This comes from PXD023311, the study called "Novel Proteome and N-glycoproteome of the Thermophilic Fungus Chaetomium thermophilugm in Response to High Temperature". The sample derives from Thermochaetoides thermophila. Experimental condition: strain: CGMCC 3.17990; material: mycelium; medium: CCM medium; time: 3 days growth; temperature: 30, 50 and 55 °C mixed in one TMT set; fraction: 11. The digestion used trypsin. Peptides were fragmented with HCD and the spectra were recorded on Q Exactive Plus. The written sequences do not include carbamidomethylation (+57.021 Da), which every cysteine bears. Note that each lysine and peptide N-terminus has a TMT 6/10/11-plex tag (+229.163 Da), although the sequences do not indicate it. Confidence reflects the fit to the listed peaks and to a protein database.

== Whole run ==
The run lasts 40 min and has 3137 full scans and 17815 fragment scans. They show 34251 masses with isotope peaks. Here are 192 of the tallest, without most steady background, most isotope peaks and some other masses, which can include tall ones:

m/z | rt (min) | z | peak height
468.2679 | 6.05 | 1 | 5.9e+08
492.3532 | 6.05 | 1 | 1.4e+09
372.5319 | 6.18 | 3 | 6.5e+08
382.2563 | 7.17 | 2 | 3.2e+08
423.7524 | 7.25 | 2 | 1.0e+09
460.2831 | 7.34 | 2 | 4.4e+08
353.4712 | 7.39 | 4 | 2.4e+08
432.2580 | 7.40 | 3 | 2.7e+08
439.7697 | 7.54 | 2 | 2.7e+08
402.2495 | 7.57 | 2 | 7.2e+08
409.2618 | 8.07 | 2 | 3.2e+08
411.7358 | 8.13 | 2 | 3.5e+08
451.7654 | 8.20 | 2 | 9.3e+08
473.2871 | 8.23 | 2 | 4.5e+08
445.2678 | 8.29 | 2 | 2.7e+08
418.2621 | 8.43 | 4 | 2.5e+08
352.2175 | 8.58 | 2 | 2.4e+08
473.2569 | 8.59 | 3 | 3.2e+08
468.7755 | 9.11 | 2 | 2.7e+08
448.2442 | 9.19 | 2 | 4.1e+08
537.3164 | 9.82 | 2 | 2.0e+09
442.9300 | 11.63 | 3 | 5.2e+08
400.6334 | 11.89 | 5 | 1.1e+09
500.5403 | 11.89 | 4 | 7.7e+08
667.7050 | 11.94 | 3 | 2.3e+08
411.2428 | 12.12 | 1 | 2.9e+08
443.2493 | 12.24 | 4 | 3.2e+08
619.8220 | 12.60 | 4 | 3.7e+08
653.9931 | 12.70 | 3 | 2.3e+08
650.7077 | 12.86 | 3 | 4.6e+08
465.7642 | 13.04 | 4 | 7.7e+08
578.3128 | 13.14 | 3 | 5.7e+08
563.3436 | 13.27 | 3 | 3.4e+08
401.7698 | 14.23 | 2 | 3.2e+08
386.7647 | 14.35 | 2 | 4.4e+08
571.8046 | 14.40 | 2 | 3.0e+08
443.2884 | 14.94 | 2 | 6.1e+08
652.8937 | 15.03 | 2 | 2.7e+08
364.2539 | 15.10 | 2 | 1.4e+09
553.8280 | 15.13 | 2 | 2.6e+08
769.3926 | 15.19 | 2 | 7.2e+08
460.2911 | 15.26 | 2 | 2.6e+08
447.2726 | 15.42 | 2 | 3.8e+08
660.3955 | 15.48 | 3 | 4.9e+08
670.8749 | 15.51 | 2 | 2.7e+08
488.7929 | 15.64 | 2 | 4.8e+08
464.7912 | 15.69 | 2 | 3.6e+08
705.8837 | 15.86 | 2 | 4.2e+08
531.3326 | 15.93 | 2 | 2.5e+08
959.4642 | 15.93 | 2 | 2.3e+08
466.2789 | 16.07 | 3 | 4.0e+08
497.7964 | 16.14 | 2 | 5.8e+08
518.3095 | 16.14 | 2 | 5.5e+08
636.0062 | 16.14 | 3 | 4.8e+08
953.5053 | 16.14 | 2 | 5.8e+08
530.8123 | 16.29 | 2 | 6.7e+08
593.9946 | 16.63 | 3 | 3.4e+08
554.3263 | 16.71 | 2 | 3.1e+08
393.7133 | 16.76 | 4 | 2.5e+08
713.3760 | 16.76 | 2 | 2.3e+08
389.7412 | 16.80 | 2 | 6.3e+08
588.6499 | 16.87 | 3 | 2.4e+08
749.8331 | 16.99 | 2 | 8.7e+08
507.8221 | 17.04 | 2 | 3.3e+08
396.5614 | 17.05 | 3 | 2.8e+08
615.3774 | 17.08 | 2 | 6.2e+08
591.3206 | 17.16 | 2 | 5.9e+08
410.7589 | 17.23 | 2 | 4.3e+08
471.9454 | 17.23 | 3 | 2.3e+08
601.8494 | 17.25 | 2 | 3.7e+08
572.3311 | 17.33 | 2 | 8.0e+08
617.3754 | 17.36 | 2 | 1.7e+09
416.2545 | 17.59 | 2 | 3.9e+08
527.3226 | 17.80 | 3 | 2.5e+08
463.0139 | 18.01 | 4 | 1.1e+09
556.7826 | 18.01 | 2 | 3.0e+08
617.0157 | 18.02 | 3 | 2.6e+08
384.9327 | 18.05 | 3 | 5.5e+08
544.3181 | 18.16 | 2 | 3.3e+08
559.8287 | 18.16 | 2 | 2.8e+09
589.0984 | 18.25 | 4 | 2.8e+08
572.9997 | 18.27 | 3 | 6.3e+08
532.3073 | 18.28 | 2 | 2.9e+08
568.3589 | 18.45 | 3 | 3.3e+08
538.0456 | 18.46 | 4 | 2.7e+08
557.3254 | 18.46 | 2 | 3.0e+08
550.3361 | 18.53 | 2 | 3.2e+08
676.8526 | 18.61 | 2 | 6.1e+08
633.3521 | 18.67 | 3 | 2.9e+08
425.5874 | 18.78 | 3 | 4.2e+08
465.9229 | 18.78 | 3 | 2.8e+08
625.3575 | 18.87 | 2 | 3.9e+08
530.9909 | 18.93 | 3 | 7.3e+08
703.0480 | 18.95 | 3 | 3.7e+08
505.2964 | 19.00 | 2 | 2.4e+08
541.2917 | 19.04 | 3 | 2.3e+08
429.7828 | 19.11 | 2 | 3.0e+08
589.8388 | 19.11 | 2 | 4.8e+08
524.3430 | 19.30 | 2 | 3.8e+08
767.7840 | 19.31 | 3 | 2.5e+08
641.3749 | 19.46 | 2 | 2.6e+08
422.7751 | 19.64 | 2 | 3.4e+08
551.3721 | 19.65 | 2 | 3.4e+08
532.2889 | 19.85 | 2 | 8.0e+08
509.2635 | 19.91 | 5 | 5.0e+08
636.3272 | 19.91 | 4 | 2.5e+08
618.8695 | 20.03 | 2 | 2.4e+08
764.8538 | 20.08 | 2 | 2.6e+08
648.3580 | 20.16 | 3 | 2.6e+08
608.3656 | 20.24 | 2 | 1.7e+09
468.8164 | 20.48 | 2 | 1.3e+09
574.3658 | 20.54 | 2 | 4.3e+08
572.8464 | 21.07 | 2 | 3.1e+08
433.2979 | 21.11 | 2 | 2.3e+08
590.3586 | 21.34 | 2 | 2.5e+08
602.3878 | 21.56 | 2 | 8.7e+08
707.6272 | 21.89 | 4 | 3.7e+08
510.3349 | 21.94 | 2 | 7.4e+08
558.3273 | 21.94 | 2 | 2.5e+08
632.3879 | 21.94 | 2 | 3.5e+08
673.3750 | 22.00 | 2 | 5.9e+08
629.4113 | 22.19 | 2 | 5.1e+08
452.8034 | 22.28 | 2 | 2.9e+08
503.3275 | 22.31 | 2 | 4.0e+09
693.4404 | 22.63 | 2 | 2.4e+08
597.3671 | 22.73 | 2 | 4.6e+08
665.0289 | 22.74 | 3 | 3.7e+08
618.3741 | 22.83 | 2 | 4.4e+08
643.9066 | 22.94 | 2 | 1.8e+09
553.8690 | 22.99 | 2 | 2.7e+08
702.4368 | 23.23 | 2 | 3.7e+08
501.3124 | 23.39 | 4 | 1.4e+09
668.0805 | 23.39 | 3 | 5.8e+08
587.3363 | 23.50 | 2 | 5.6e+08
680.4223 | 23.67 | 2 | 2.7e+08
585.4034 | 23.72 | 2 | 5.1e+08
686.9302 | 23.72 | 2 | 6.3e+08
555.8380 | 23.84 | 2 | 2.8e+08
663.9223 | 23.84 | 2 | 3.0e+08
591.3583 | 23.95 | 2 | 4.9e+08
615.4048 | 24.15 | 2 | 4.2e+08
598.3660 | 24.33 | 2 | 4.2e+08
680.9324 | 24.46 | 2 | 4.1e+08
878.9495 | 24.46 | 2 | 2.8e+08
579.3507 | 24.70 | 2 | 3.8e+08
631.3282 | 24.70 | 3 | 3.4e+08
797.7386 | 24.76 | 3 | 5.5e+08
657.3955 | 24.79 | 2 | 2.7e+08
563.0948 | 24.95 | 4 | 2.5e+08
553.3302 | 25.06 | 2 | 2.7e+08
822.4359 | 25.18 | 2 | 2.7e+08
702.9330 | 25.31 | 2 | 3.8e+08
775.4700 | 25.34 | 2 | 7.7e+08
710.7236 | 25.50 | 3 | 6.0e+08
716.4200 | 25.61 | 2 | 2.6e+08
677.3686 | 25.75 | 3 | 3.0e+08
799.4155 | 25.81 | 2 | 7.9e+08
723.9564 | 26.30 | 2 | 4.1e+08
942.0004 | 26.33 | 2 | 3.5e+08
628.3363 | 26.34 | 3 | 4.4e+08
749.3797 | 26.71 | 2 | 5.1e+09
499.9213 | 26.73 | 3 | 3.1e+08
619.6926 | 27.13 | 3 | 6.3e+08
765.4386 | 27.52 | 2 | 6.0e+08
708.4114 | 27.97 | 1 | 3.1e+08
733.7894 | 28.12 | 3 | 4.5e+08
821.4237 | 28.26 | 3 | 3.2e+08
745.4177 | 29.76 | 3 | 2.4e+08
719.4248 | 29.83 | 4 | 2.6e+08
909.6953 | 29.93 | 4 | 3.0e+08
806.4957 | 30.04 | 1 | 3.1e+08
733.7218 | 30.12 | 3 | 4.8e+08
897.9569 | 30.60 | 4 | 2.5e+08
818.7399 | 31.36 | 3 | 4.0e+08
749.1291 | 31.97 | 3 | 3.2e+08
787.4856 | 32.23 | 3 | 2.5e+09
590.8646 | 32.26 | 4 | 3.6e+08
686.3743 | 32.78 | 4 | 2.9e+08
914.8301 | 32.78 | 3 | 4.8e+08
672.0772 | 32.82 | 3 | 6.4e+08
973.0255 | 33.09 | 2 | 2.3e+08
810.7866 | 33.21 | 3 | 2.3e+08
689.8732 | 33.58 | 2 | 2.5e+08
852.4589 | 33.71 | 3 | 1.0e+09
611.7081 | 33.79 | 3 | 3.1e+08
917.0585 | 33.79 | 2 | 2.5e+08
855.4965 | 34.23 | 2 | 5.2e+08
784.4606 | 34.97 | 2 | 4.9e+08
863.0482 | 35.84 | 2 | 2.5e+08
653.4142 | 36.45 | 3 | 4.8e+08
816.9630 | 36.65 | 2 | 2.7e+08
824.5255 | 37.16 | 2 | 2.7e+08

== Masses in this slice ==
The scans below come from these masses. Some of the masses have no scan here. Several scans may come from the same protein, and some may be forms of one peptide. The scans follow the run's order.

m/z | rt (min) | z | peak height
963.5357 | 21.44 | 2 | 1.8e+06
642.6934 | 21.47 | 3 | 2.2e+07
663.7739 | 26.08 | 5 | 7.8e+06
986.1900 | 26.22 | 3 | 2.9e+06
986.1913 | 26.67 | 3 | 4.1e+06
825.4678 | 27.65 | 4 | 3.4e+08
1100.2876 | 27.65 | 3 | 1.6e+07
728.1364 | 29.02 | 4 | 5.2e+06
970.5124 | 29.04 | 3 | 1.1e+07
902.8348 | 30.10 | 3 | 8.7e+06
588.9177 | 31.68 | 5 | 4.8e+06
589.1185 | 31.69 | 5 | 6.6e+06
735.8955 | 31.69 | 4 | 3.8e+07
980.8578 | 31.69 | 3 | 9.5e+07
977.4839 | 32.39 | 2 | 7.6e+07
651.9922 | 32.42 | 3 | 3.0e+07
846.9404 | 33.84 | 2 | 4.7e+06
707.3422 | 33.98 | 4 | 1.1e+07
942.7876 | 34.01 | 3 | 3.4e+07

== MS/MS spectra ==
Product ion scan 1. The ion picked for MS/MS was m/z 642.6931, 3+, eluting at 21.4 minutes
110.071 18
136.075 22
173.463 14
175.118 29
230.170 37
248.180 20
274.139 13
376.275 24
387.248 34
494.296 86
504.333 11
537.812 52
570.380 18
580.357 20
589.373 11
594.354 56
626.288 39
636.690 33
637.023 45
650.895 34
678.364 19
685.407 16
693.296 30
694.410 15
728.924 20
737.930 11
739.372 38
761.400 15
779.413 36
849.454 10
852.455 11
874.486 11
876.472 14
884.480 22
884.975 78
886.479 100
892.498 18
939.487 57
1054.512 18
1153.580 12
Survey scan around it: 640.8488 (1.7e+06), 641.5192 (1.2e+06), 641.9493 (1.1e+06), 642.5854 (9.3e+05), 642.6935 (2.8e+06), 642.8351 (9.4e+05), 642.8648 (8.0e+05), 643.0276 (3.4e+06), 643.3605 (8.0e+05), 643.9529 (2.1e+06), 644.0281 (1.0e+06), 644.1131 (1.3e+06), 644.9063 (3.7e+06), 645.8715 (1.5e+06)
Ions assigned:
immonium Y: 136.075
y1: 175.118
tag ion: 230.170
b3(2+): 387.248
b5(2+): 494.296
b6(2+): 537.812
b7(2+): 594.354
y5: 626.288
prec-H2O(3+): 636.690
prec-NH3(3+): 637.023
b8(2+): 650.895
b9-H2O(2+): 685.407
b9(2+): 694.410
b10-H2O(2+): 728.924
b10(2+): 737.930
y6: 739.372
y7: 852.455
b12(2+): 876.472
y8: 939.487
y9: 1054.512
y10: 1153.580
Candidates, best first:
#1 KGEVN(+0.98)SIISSYNR, very high
Source protein: Aconitate hydratase, mitochondrial (CTHT_0048840, G0SB45, Chaetomium thermophilum)

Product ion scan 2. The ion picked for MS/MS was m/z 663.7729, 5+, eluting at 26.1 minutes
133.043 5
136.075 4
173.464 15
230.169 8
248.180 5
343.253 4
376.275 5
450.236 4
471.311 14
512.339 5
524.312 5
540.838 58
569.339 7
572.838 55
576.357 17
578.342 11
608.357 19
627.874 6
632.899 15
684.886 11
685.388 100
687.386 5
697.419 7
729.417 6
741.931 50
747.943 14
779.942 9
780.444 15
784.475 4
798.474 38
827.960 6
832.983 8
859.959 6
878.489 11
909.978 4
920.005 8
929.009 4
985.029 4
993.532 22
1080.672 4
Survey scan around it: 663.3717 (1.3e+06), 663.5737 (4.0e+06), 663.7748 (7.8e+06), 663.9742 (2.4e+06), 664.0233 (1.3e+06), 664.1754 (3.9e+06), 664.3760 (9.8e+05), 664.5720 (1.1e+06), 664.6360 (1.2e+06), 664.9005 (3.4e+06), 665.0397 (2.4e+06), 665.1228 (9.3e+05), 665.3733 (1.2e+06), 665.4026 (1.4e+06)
Ions assigned:
immonium C(cam): 133.043
tag ion: 230.169
b1: 343.253
b2: 471.311
internal PGK: 512.339
y7(2+): 524.312
y8-CH4SO(2+): 540.838
b6-H2O(2+): 569.339
y8(2+): 572.838
y9-CH4SO(2+): 576.357
b6(2+): 578.342
y9(2+): 608.357
b7(2+): 627.874
b8(2+): 685.388
internal DDKV: 687.386
y11-CH4SO(2+): 697.419
y11(2+): 729.417
b9(2+): 741.931
y12-CH4SO(2+): 747.943
y12(2+): 779.942
y12(2+) 13C: 780.444
b10(2+): 798.474
y13-CH4SO(2+): 827.960
y13(2+): 859.959
b11(2+): 878.489
b12-H2O(2+): 920.005
b12(2+): 929.009
b13-NH3(2+): 985.029
b13(2+): 993.532
y8-CH4SO: 1080.672
Candidates, best first:
#1 IQPDDKVDILCTELAPGKPITM(+15.99)R at M+1, very high
Source protein: Aconitate hydratase, mitochondrial (CTHT_0048840, G0SB45, Chaetomium thermophilum)

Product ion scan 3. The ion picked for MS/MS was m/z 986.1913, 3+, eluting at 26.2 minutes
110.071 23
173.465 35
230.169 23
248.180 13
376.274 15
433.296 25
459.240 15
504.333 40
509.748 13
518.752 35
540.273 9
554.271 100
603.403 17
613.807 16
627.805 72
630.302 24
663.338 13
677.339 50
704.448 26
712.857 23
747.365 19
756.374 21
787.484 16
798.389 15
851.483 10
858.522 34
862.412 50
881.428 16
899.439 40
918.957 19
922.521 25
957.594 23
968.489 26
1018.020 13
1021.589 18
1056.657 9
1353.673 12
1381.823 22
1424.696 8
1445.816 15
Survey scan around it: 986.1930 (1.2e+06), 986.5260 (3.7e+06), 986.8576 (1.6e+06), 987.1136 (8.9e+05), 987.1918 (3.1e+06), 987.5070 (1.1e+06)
Ions assigned:
immonium H: 110.071
tag ion: 230.169
y1: 376.274
y2: 433.296
b2: 459.240
y3: 504.333
b8-H2O(2+): 509.748
b8(2+): 518.752
b9(2+): 554.271
y4: 603.403
b10(2+): 627.805
b4: 630.302
b11(2+): 677.339
y5: 704.448
b12(2+): 712.857
b13-H2O(2+): 747.365
b13(2+): 756.374
y6-CH4SO: 787.484
b6: 798.389
y6: 851.483
y7-CH4SO: 858.522
b15(2+): 862.412
b7-H2O: 881.428
b7: 899.439
b16(2+): 918.957
y7: 922.521
y8-CH4SO: 957.594
b17(2+): 968.489
b18(2+): 1018.020
y8: 1021.589
y9-CH4SO: 1056.657
b11: 1353.673
y12-CH4SO: 1381.823
b12: 1424.696
y12: 1445.816
Candidates, best first:
#1 NDGNPATHAFVASPDIVVAM(+15.99)TVAGK, very high
Source protein: Aconitate hydratase, mitochondrial (CTHT_0048840, G0SB45, Chaetomium thermophilum)

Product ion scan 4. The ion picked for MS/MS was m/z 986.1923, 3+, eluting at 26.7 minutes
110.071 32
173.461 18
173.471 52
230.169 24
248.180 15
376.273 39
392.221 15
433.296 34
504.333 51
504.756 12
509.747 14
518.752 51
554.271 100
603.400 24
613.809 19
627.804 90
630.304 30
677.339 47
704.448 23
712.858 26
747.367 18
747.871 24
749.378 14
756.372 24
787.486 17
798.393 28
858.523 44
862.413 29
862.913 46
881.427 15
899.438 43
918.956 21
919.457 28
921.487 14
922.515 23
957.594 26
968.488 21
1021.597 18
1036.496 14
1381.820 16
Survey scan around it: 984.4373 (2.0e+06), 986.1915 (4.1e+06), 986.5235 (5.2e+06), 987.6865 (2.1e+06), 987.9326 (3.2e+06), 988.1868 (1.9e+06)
Same precursor as scan 3. Shared peaks include scan 3's b17(2+), y1, y2, y3, y4, y5, y7 and y8.
Ions assigned:
immonium H: 110.071
tag ion: 230.169
y1: 376.273
y2: 433.296
y3: 504.333
b8-H2O(2+): 509.747
b8(2+): 518.752
b9(2+): 554.271
y4: 603.400
b10(2+): 627.804
b4: 630.304
b11(2+): 677.339
y5: 704.448
b12(2+): 712.858
b13-H2O(2+): 747.367
b13-H2O(2+) 13C: 747.871
b13(2+): 756.372
y6-CH4SO: 787.486
b6: 798.393
y7-CH4SO: 858.523
b15(2+): 862.413
b15(2+) 13C: 862.913
b7-H2O: 881.427
b7: 899.438
b16(2+): 918.956
b16(2+) 13C: 919.457
y7: 922.515
y8-CH4SO: 957.594
b17(2+): 968.488
y8: 1021.597
b8: 1036.496
y12-CH4SO: 1381.820
Candidates, best first:
#1 NDGNPATHAFVASPDIVVAM(+15.99)TVAGK, very high
Source protein: Aconitate hydratase, mitochondrial (CTHT_0048840, G0SB45, Chaetomium thermophilum)

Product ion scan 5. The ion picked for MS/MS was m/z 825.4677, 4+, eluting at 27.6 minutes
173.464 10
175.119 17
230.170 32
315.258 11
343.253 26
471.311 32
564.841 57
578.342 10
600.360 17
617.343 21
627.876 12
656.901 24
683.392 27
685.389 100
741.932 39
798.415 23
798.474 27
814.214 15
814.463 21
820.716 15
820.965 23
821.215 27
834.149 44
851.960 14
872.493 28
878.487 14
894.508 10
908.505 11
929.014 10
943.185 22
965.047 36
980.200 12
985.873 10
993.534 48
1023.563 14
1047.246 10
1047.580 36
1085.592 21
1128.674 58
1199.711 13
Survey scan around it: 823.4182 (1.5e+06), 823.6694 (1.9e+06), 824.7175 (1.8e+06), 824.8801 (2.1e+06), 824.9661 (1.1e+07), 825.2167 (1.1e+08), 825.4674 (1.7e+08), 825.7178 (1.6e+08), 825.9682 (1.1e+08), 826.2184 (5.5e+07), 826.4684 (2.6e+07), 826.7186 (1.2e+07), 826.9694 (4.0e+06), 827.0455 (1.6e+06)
Ions assigned:
y1: 175.119
tag ion: 230.170
a1: 315.258
b1: 343.253
b2: 471.311
y8(2+): 564.841
b6(2+): 578.342
y9(2+): 600.360
y5: 617.343
b7(2+): 627.876
y10(2+): 656.901
b4: 683.392
b8(2+): 685.389
b9(2+): 741.932
b5: 798.415
b10(2+): 798.474
prec-H2O(4+): 820.716
prec-NH3(4+): 820.965
prec-NH3(4+) 13C: 821.215
y18(3+): 834.149
y13(2+): 851.960
y19(3+): 872.493
b11(2+): 878.487
b18(3+): 894.508
y14(2+): 908.505
b12(2+): 929.014
y21(3+): 943.185
y15(2+): 965.047
y22(3+): 985.873
b13(2+): 993.534
b15(2+): 1085.592
y8: 1128.674
y9: 1199.711
Candidates, best first:
#1 IQPDDKVDILCTELAPGKPITMR at M+1, very high
Source protein: Aconitate hydratase, mitochondrial (CTHT_0048840, G0SB45, Chaetomium thermophilum)

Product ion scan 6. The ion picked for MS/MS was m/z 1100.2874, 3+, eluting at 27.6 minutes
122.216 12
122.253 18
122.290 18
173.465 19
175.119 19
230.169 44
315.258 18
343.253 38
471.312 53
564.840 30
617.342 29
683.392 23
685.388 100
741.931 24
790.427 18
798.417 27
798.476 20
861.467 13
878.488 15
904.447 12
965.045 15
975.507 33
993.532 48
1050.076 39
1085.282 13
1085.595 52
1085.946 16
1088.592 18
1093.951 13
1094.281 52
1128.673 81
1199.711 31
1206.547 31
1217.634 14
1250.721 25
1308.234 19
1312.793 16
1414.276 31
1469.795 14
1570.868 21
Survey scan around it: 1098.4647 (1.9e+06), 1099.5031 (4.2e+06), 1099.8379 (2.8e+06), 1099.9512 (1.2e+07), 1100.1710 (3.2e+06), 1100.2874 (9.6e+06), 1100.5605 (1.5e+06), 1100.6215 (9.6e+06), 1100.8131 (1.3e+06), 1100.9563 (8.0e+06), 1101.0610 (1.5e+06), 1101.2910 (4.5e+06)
Ions assigned:
y1: 175.119
tag ion: 230.169
a1: 315.258
b1: 343.253
b2: 471.312
y8(2+): 564.840
y5: 617.342
b4: 683.392
b8(2+): 685.388
b9(2+): 741.931
b5: 798.417
b10(2+): 798.476
b11(2+): 878.488
y15(2+): 965.045
b13(2+): 993.532
b14(2+): 1050.076
b15(2+): 1085.595
prec-H2O(3+): 1093.951
prec-NH3(3+): 1094.281
y8: 1128.673
y9: 1199.711
y18(2+): 1250.721
y19(2+): 1308.234
y10: 1312.793
y21(2+): 1414.276
y22-NH3(2+): 1469.795
Candidates, best first:
#1 IQPDDKVDILCTELAPGKPITMR at M+1, very high
Source protein: Aconitate hydratase, mitochondrial (CTHT_0048840, G0SB45, Chaetomium thermophilum)

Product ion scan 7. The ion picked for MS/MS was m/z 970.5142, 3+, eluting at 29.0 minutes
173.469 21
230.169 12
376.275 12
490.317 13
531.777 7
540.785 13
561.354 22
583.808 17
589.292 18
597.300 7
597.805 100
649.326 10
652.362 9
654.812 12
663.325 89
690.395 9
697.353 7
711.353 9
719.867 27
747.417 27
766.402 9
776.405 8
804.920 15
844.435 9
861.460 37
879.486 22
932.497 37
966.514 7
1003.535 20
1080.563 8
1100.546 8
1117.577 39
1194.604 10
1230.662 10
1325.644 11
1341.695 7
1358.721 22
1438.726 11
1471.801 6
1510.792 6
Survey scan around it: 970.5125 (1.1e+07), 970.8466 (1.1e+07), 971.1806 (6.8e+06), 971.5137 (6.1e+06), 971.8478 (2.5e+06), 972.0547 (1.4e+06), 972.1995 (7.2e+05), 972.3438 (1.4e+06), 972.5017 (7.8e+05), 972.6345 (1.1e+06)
Ions assigned:
tag ion: 230.169
y1: 376.275
y2: 490.317
b8-H2O(2+): 531.777
b8(2+): 540.785
y3: 561.354
b9-NH3(2+): 589.292
b9(2+): 597.805
b4: 652.362
b10-NH3(2+): 654.812
b10(2+): 663.325
y4: 690.395
b11-NH3(2+): 711.353
b11(2+): 719.867
y5: 747.417
b5: 766.402
b12(2+): 776.405
b13(2+): 804.920
y6-NH3: 844.435
y6: 861.460
b6: 879.486
y7: 932.497
b7: 966.514
y8: 1003.535
b8: 1080.563
y9-NH3: 1100.546
y9: 1117.577
b9: 1194.604
y10: 1230.662
b10: 1325.644
y12-NH3: 1341.695
y12: 1358.721
b11: 1438.726
y13: 1471.801
Candidates, best first:
#1 GHLDNISNNMLIGAINAANGEANK, very high
Source protein: Aconitate hydratase, mitochondrial (CTHT_0048840, G0SB45, Chaetomium thermophilum)

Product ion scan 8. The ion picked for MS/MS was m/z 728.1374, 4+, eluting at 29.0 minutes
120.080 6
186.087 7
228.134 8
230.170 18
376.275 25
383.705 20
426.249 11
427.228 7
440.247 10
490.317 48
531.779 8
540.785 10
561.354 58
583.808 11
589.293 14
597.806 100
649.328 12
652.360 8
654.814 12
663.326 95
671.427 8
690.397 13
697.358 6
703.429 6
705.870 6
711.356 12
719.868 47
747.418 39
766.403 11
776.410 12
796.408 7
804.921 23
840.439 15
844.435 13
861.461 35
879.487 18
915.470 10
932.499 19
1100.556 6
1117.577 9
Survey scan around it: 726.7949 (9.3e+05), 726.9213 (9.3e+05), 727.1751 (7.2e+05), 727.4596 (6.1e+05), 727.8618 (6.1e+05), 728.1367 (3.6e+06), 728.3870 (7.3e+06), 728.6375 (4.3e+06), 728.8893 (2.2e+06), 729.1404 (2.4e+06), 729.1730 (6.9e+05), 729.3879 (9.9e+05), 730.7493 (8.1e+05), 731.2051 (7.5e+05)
Same neutral mass as scan 7, in a different charge state and at about the same time. Recurring here: that scan's y1, y2, y3, y4, y5, y6, y7 and y9.
Ions assigned:
internal NA: 186.087
internal NI: 228.134
tag ion: 230.170
y1: 376.275
b5(2+): 383.705
b6(2+): 440.247
y2: 490.317
b8-H2O(2+): 531.779
b8(2+): 540.785
y3: 561.354
b9-NH3(2+): 589.293
b9(2+): 597.806
b4: 652.360
b10-NH3(2+): 654.814
b10(2+): 663.326
y4: 690.397
b11-NH3(2+): 711.356
b11(2+): 719.868
y5: 747.418
b5: 766.403
b12(2+): 776.410
b13-NH3(2+): 796.408
b13(2+): 804.921
b14(2+): 840.439
y6-NH3: 844.435
y6: 861.461
b6: 879.487
y7-NH3: 915.470
y7: 932.499
y9-NH3: 1100.556
y9: 1117.577
Candidates, best first:
#1 GHLDNISNNMLIGAINAANGEANK, very high
Source protein: Aconitate hydratase, mitochondrial (CTHT_0048840, G0SB45, Chaetomium thermophilum)

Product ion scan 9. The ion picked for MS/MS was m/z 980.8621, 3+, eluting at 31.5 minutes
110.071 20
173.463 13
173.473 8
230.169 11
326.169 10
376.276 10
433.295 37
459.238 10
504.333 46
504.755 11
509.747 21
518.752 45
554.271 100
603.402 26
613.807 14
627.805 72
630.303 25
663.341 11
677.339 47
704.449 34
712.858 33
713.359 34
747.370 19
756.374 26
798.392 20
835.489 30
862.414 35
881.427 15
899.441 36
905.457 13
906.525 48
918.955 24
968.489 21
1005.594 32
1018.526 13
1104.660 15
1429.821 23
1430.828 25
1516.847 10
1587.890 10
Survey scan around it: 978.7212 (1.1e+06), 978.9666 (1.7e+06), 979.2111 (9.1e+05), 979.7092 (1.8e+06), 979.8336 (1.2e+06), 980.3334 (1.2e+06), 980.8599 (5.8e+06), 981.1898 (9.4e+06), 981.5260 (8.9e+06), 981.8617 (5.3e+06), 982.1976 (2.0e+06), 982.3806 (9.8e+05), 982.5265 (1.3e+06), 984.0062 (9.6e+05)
Compared with scan 3, the neutral mass is about 15.99 Da lighter. Recurring here: that scan's b15(2+), b16(2+), b17(2+), y1, y2, y3, y4 and y5. Shifted by that mass: scan 3's y6 to 835.489, y7 to 906.525, y8 to 1005.594, y12 to 1429.821.
Ions assigned:
immonium H: 110.071
tag ion: 230.169
internal PDI: 326.169
y1: 376.276
y2: 433.295
b2: 459.238
y3: 504.333
b8-H2O(2+): 509.747
b8(2+): 518.752
b9(2+): 554.271
y4: 603.402
b10(2+): 627.805
b4: 630.303
b11(2+): 677.339
y5: 704.449
b12(2+): 712.858
b12(2+) 13C: 713.359
b13-H2O(2+): 747.370
b13(2+): 756.374
b6: 798.392
y6: 835.489
b15(2+): 862.414
b7-H2O: 881.427
b7: 899.441
y7: 906.525
b16(2+): 918.955
b17(2+): 968.489
y8: 1005.594
y9: 1104.660
y12: 1429.821
y12 13C: 1430.828
y13: 1516.847
y14: 1587.890
Candidates, best first:
#1 NDGNPATHAFVASPDIVVAMTVAGK, very high
Source protein: Aconitate hydratase, mitochondrial (CTHT_0048840, G0SB45, Chaetomium thermophilum)

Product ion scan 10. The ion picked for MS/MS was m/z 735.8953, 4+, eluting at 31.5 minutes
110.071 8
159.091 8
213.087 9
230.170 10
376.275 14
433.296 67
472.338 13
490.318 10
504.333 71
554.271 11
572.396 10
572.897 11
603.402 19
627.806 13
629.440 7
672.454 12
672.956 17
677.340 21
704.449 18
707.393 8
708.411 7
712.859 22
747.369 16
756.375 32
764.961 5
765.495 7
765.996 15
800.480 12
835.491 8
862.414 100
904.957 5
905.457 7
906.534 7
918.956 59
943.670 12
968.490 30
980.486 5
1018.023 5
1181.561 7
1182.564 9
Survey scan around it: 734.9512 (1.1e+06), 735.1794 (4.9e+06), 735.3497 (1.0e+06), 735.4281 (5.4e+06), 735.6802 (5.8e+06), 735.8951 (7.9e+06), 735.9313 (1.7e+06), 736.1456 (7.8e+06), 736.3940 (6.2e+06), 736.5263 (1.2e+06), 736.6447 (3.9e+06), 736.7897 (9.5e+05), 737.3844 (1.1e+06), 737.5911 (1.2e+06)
The same neutral mass as scan 9, at another charge and at about the same time. Recurring here: scan 9's b17(2+), y1, y2, y3, y4, y5, y6 and y7.
Ions assigned:
immonium H: 110.071
internal PD: 213.087
tag ion: 230.170
y1: 376.275
y2: 433.296
y3: 504.333
b9(2+): 554.271
y4: 603.402
b10(2+): 627.806
b11(2+): 677.340
y5: 704.449
b12(2+): 712.859
b13-H2O(2+): 747.369
b13(2+): 756.375
y6: 835.491
b15(2+): 862.414
y7: 906.534
b16(2+): 918.956
b17(2+): 968.490
b18(2+): 1018.023
Candidates, best first:
#1 NDGNPATHAFVASPDIVVAMTVAGK, very high
Source protein: Aconitate hydratase, mitochondrial (CTHT_0048840, G0SB45, Chaetomium thermophilum)

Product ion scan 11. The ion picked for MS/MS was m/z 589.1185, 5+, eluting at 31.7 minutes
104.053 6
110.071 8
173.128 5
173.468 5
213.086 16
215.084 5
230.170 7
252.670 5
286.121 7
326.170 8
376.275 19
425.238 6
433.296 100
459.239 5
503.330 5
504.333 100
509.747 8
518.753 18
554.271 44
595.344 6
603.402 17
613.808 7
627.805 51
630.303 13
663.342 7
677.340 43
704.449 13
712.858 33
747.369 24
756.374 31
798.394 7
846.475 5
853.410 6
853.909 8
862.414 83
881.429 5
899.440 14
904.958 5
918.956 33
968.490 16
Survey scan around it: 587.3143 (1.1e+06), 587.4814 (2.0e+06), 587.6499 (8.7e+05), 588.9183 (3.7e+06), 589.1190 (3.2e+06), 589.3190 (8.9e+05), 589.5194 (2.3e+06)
Ions assigned:
immonium M: 104.053
immonium H: 110.071
internal PD: 213.086
tag ion: 230.170
y3(2+): 252.670
internal PDI: 326.170
y1: 376.275
internal PDIV: 425.238
y2: 433.296
b2: 459.239
y3: 504.333
b8-H2O(2+): 509.747
b8(2+): 518.753
b9(2+): 554.271
internal PDIVVA: 595.344
y4: 603.402
b10(2+): 627.805
b4: 630.303
b11(2+): 677.340
y5: 704.449
b12(2+): 712.858
b13-H2O(2+): 747.369
b13(2+): 756.374
b6: 798.394
b15-H2O(2+): 853.410
b15-NH3(2+): 853.909
b15(2+): 862.414
b7-H2O: 881.429
b7: 899.440
b16(2+): 918.956
b17(2+): 968.490
Candidates, best first:
#1 NDGNPATHAFVASPDIVVAMTVAGK at M+1, very high
Source protein: Aconitate hydratase, mitochondrial (CTHT_0048840, G0SB45, Chaetomium thermophilum)

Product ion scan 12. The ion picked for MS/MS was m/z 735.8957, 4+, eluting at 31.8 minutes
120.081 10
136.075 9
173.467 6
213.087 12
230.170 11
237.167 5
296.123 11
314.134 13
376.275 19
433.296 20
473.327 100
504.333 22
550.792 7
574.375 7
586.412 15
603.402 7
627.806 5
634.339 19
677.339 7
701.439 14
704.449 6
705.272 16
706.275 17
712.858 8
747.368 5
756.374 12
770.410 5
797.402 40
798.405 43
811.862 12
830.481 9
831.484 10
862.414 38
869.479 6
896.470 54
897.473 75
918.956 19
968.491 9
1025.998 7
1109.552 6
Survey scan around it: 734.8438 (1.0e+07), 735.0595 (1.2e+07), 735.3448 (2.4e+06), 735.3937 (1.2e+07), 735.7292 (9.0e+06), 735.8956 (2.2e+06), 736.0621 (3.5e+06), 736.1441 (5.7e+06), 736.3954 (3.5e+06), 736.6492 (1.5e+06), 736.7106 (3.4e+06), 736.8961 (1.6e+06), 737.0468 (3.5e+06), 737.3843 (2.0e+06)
Same precursor as scan 10 and at about the same time. The peaks in common include that scan's b15(2+), b16(2+), b17(2+), y1, y2, y3, y4 and y5.
Ions assigned:
immonium F: 120.081
tag ion: 230.170
y1: 376.275
y2: 433.296
y3: 504.333
y4: 603.402
b10(2+): 627.806
b11(2+): 677.339
y5: 704.449
b12(2+): 712.858
b13-H2O(2+): 747.368
b13(2+): 756.374
b15(2+): 862.414
b16(2+): 918.956
b17(2+): 968.491
Candidates, best first:
#1 NDGNPATHAFVASPDIVVAMTVAGK, very high
Source protein: Aconitate hydratase, mitochondrial (CTHT_0048840, G0SB45, Chaetomium thermophilum)

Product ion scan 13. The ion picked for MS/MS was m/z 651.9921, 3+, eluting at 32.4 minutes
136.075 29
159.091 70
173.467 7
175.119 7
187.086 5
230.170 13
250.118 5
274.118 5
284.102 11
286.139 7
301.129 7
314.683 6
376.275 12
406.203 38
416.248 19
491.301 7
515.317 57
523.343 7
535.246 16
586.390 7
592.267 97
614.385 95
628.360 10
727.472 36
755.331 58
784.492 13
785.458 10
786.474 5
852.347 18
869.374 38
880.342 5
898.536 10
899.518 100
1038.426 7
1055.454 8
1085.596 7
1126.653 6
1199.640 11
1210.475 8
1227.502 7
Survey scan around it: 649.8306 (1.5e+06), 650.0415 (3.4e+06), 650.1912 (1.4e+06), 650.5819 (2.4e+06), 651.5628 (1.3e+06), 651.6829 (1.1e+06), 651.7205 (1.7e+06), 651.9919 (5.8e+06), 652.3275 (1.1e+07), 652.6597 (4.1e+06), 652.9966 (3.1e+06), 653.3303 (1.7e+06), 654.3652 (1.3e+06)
Ions assigned:
immonium Y: 136.075
immonium W: 159.091
y1: 175.119
tag ion: 230.170
internal IGD: 286.139
internal WN: 301.129
y4: 406.203
b1: 416.248
b2: 515.317
y5: 535.246
a3: 586.390
y6: 592.267
b3: 614.385
b4: 727.472
y7: 755.331
b5: 784.492
y8-NH3: 852.347
y8: 869.374
b6: 899.518
y9-NH3: 1038.426
y9: 1055.454
b7: 1085.596
b8: 1199.640
y11-NH3: 1210.475
y11: 1227.502
Candidates, best first:
#1 WVVIGDWNYGEGSSR, very high
Source protein: Aconitate hydratase, mitochondrial (CTHT_0048840, G0SB45, Chaetomium thermophilum)

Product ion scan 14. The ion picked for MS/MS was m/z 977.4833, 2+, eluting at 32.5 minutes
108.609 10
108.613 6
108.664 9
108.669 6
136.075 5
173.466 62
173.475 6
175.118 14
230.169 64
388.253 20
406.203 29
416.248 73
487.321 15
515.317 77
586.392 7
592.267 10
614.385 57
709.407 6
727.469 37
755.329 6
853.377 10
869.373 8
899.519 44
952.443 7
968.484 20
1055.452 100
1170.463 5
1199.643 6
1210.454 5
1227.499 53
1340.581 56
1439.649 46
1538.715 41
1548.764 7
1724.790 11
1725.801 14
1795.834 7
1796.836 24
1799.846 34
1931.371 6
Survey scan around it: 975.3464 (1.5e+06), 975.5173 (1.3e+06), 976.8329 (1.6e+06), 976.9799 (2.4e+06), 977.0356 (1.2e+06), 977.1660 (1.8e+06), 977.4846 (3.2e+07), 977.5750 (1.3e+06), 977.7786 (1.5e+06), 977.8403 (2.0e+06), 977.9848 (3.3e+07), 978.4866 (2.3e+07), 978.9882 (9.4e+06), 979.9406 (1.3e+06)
Same neutral mass as scan 13, in a different charge state and at about the same time. Shared peaks include scan 13's b8, y1, y4, y6, y7, y8, y9 and y11.
Ions assigned:
immonium Y: 136.075
y1: 175.118
tag ion: 230.169
a1: 388.253
y4: 406.203
b1: 416.248
a2: 487.321
b2: 515.317
a3: 586.392
y6: 592.267
b3: 614.385
b4: 727.469
y7: 755.329
y8: 869.373
b6: 899.519
prec-H2O(2+): 968.484
y9: 1055.452
b8: 1199.643
y11: 1227.499
y12: 1340.581
y13: 1439.649
y14: 1538.715
b11: 1548.764
Candidates, best first:
#1 WVVIGDWNYGEGSSR, very high
Source protein: Aconitate hydratase, mitochondrial (CTHT_0048840, G0SB45, Chaetomium thermophilum)

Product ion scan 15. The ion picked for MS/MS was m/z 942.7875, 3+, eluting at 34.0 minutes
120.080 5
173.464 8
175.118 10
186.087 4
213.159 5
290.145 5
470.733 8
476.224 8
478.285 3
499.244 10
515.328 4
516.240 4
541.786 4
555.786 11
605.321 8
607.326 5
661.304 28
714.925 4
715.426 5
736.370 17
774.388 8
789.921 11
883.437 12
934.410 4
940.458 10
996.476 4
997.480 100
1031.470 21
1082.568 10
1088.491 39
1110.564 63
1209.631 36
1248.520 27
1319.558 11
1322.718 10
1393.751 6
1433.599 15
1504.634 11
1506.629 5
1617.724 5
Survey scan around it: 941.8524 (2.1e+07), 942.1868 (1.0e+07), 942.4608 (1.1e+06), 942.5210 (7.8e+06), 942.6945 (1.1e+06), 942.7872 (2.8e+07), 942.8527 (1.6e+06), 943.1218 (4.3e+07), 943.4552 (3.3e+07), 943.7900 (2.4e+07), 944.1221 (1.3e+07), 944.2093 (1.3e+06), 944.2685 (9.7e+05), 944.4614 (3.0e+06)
Ions assigned:
immonium F: 120.080
y1: 175.118
internal AN: 186.087
internal IV: 213.159
y2: 290.145
y3: 476.224
b2: 478.285
y8(2+): 516.240
b3: 607.326
y5: 661.304
b4: 736.370
y6: 774.388
b5: 883.437
y7: 934.410
b6: 940.458
b7: 997.480
y8: 1031.470
a8: 1082.568
y9: 1088.491
b8: 1110.564
b9: 1209.631
y10: 1248.520
y11: 1319.558
b10: 1322.718
b11: 1393.751
y12: 1433.599
y13: 1504.634
y14: 1617.724
Candidates, best first:
#1 TFEEFGGIVLANACGPCIGQWDR, very high
Source protein: Aconitate hydratase, mitochondrial (CTHT_0048840, G0SB45, Chaetomium thermophilum)

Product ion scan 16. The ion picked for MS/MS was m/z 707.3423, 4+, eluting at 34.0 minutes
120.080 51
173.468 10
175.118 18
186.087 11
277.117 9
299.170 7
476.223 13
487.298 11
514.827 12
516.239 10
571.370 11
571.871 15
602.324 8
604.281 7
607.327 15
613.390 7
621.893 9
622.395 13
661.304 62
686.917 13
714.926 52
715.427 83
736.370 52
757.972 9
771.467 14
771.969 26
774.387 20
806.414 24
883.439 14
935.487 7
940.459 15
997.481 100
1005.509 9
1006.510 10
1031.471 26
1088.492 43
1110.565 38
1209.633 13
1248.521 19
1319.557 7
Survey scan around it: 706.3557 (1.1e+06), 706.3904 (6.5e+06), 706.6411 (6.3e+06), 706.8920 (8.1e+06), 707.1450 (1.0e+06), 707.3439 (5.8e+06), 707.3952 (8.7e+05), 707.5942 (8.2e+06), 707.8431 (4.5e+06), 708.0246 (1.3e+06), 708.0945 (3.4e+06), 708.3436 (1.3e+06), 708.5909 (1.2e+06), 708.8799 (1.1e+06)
Same neutral mass as scan 15, at another charge and at about the same time. The peaks in common include that scan's y3, y5, y6, y8, y8(2+), y9, y10 and y11.
Ions assigned:
immonium F: 120.080
y1: 175.118
internal AN: 186.087
internal FE: 277.117
internal LAN: 299.170
y3: 476.223
y8(2+): 516.239
y4: 604.281
b3: 607.327
y5: 661.304
b4: 736.370
y6: 774.387
b5: 883.439
b6: 940.459
b7: 997.481
y8: 1031.471
y9: 1088.492
b8: 1110.565
b9: 1209.633
y10: 1248.521
y11: 1319.557
Candidates, best first:
#1 TFEEFGGIVLANACGPCIGQWDR, very high
Source protein: Aconitate hydratase, mitochondrial (CTHT_0048840, G0SB45, Chaetomium thermophilum)

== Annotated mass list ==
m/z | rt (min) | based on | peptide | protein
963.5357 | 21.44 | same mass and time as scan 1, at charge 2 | KGEVN(+0.98)SIISSYNR | Aconitate hydratase, mitochondrial (G0SB45)
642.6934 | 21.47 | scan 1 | KGEVN(+0.98)SIISSYNR | Aconitate hydratase, mitochondrial (G0SB45)
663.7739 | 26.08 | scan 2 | IQPDDKVDILCTELAPGKPITM(+15.99)R at M+1 | Aconitate hydratase, mitochondrial (G0SB45)
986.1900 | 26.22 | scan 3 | NDGNPATHAFVASPDIVVAM(+15.99)TVAGK | Aconitate hydratase, mitochondrial (G0SB45)
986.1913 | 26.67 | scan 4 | NDGNPATHAFVASPDIVVAM(+15.99)TVAGK | Aconitate hydratase, mitochondrial (G0SB45)
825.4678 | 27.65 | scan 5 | IQPDDKVDILCTELAPGKPITMR at M+1 | Aconitate hydratase, mitochondrial (G0SB45)
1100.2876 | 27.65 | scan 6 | IQPDDKVDILCTELAPGKPITMR at M+1 | Aconitate hydratase, mitochondrial (G0SB45)
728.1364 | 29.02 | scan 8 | GHLDNISNNMLIGAINAANGEANK | Aconitate hydratase, mitochondrial (G0SB45)
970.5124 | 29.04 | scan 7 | GHLDNISNNMLIGAINAANGEANK | Aconitate hydratase, mitochondrial (G0SB45)
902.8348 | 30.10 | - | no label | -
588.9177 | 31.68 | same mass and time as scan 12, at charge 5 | NDGNPATHAFVASPDIVVAMTVAGK | Aconitate hydratase, mitochondrial (G0SB45)
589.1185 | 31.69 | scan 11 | NDGNPATHAFVASPDIVVAMTVAGK at M+1 | Aconitate hydratase, mitochondrial (G0SB45)
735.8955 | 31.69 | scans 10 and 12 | NDGNPATHAFVASPDIVVAMTVAGK | Aconitate hydratase, mitochondrial (G0SB45)
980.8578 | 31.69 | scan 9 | NDGNPATHAFVASPDIVVAMTVAGK | Aconitate hydratase, mitochondrial (G0SB45)
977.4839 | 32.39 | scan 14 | WVVIGDWNYGEGSSR | Aconitate hydratase, mitochondrial (G0SB45)
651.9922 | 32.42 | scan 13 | WVVIGDWNYGEGSSR | Aconitate hydratase, mitochondrial (G0SB45)
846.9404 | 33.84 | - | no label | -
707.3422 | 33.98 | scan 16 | TFEEFGGIVLANACGPCIGQWDR | Aconitate hydratase, mitochondrial (G0SB45)
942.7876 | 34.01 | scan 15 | TFEEFGGIVLANACGPCIGQWDR | Aconitate hydratase, mitochondrial (G0SB45)

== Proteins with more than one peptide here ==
- Scans 1, 2, 3, 4, 5, 6, 7, 8, 9, 10, 11, 12, 13, 14, 15 and 16: 6 peptides of Aconitate hydratase, mitochondrial (CTHT_0048840, G0SB45, Chaetomium thermophilum). These scans cover residues 419-441, 446-458, 464-488, 592-615, 641-655 and 702-724 of its 764 residues.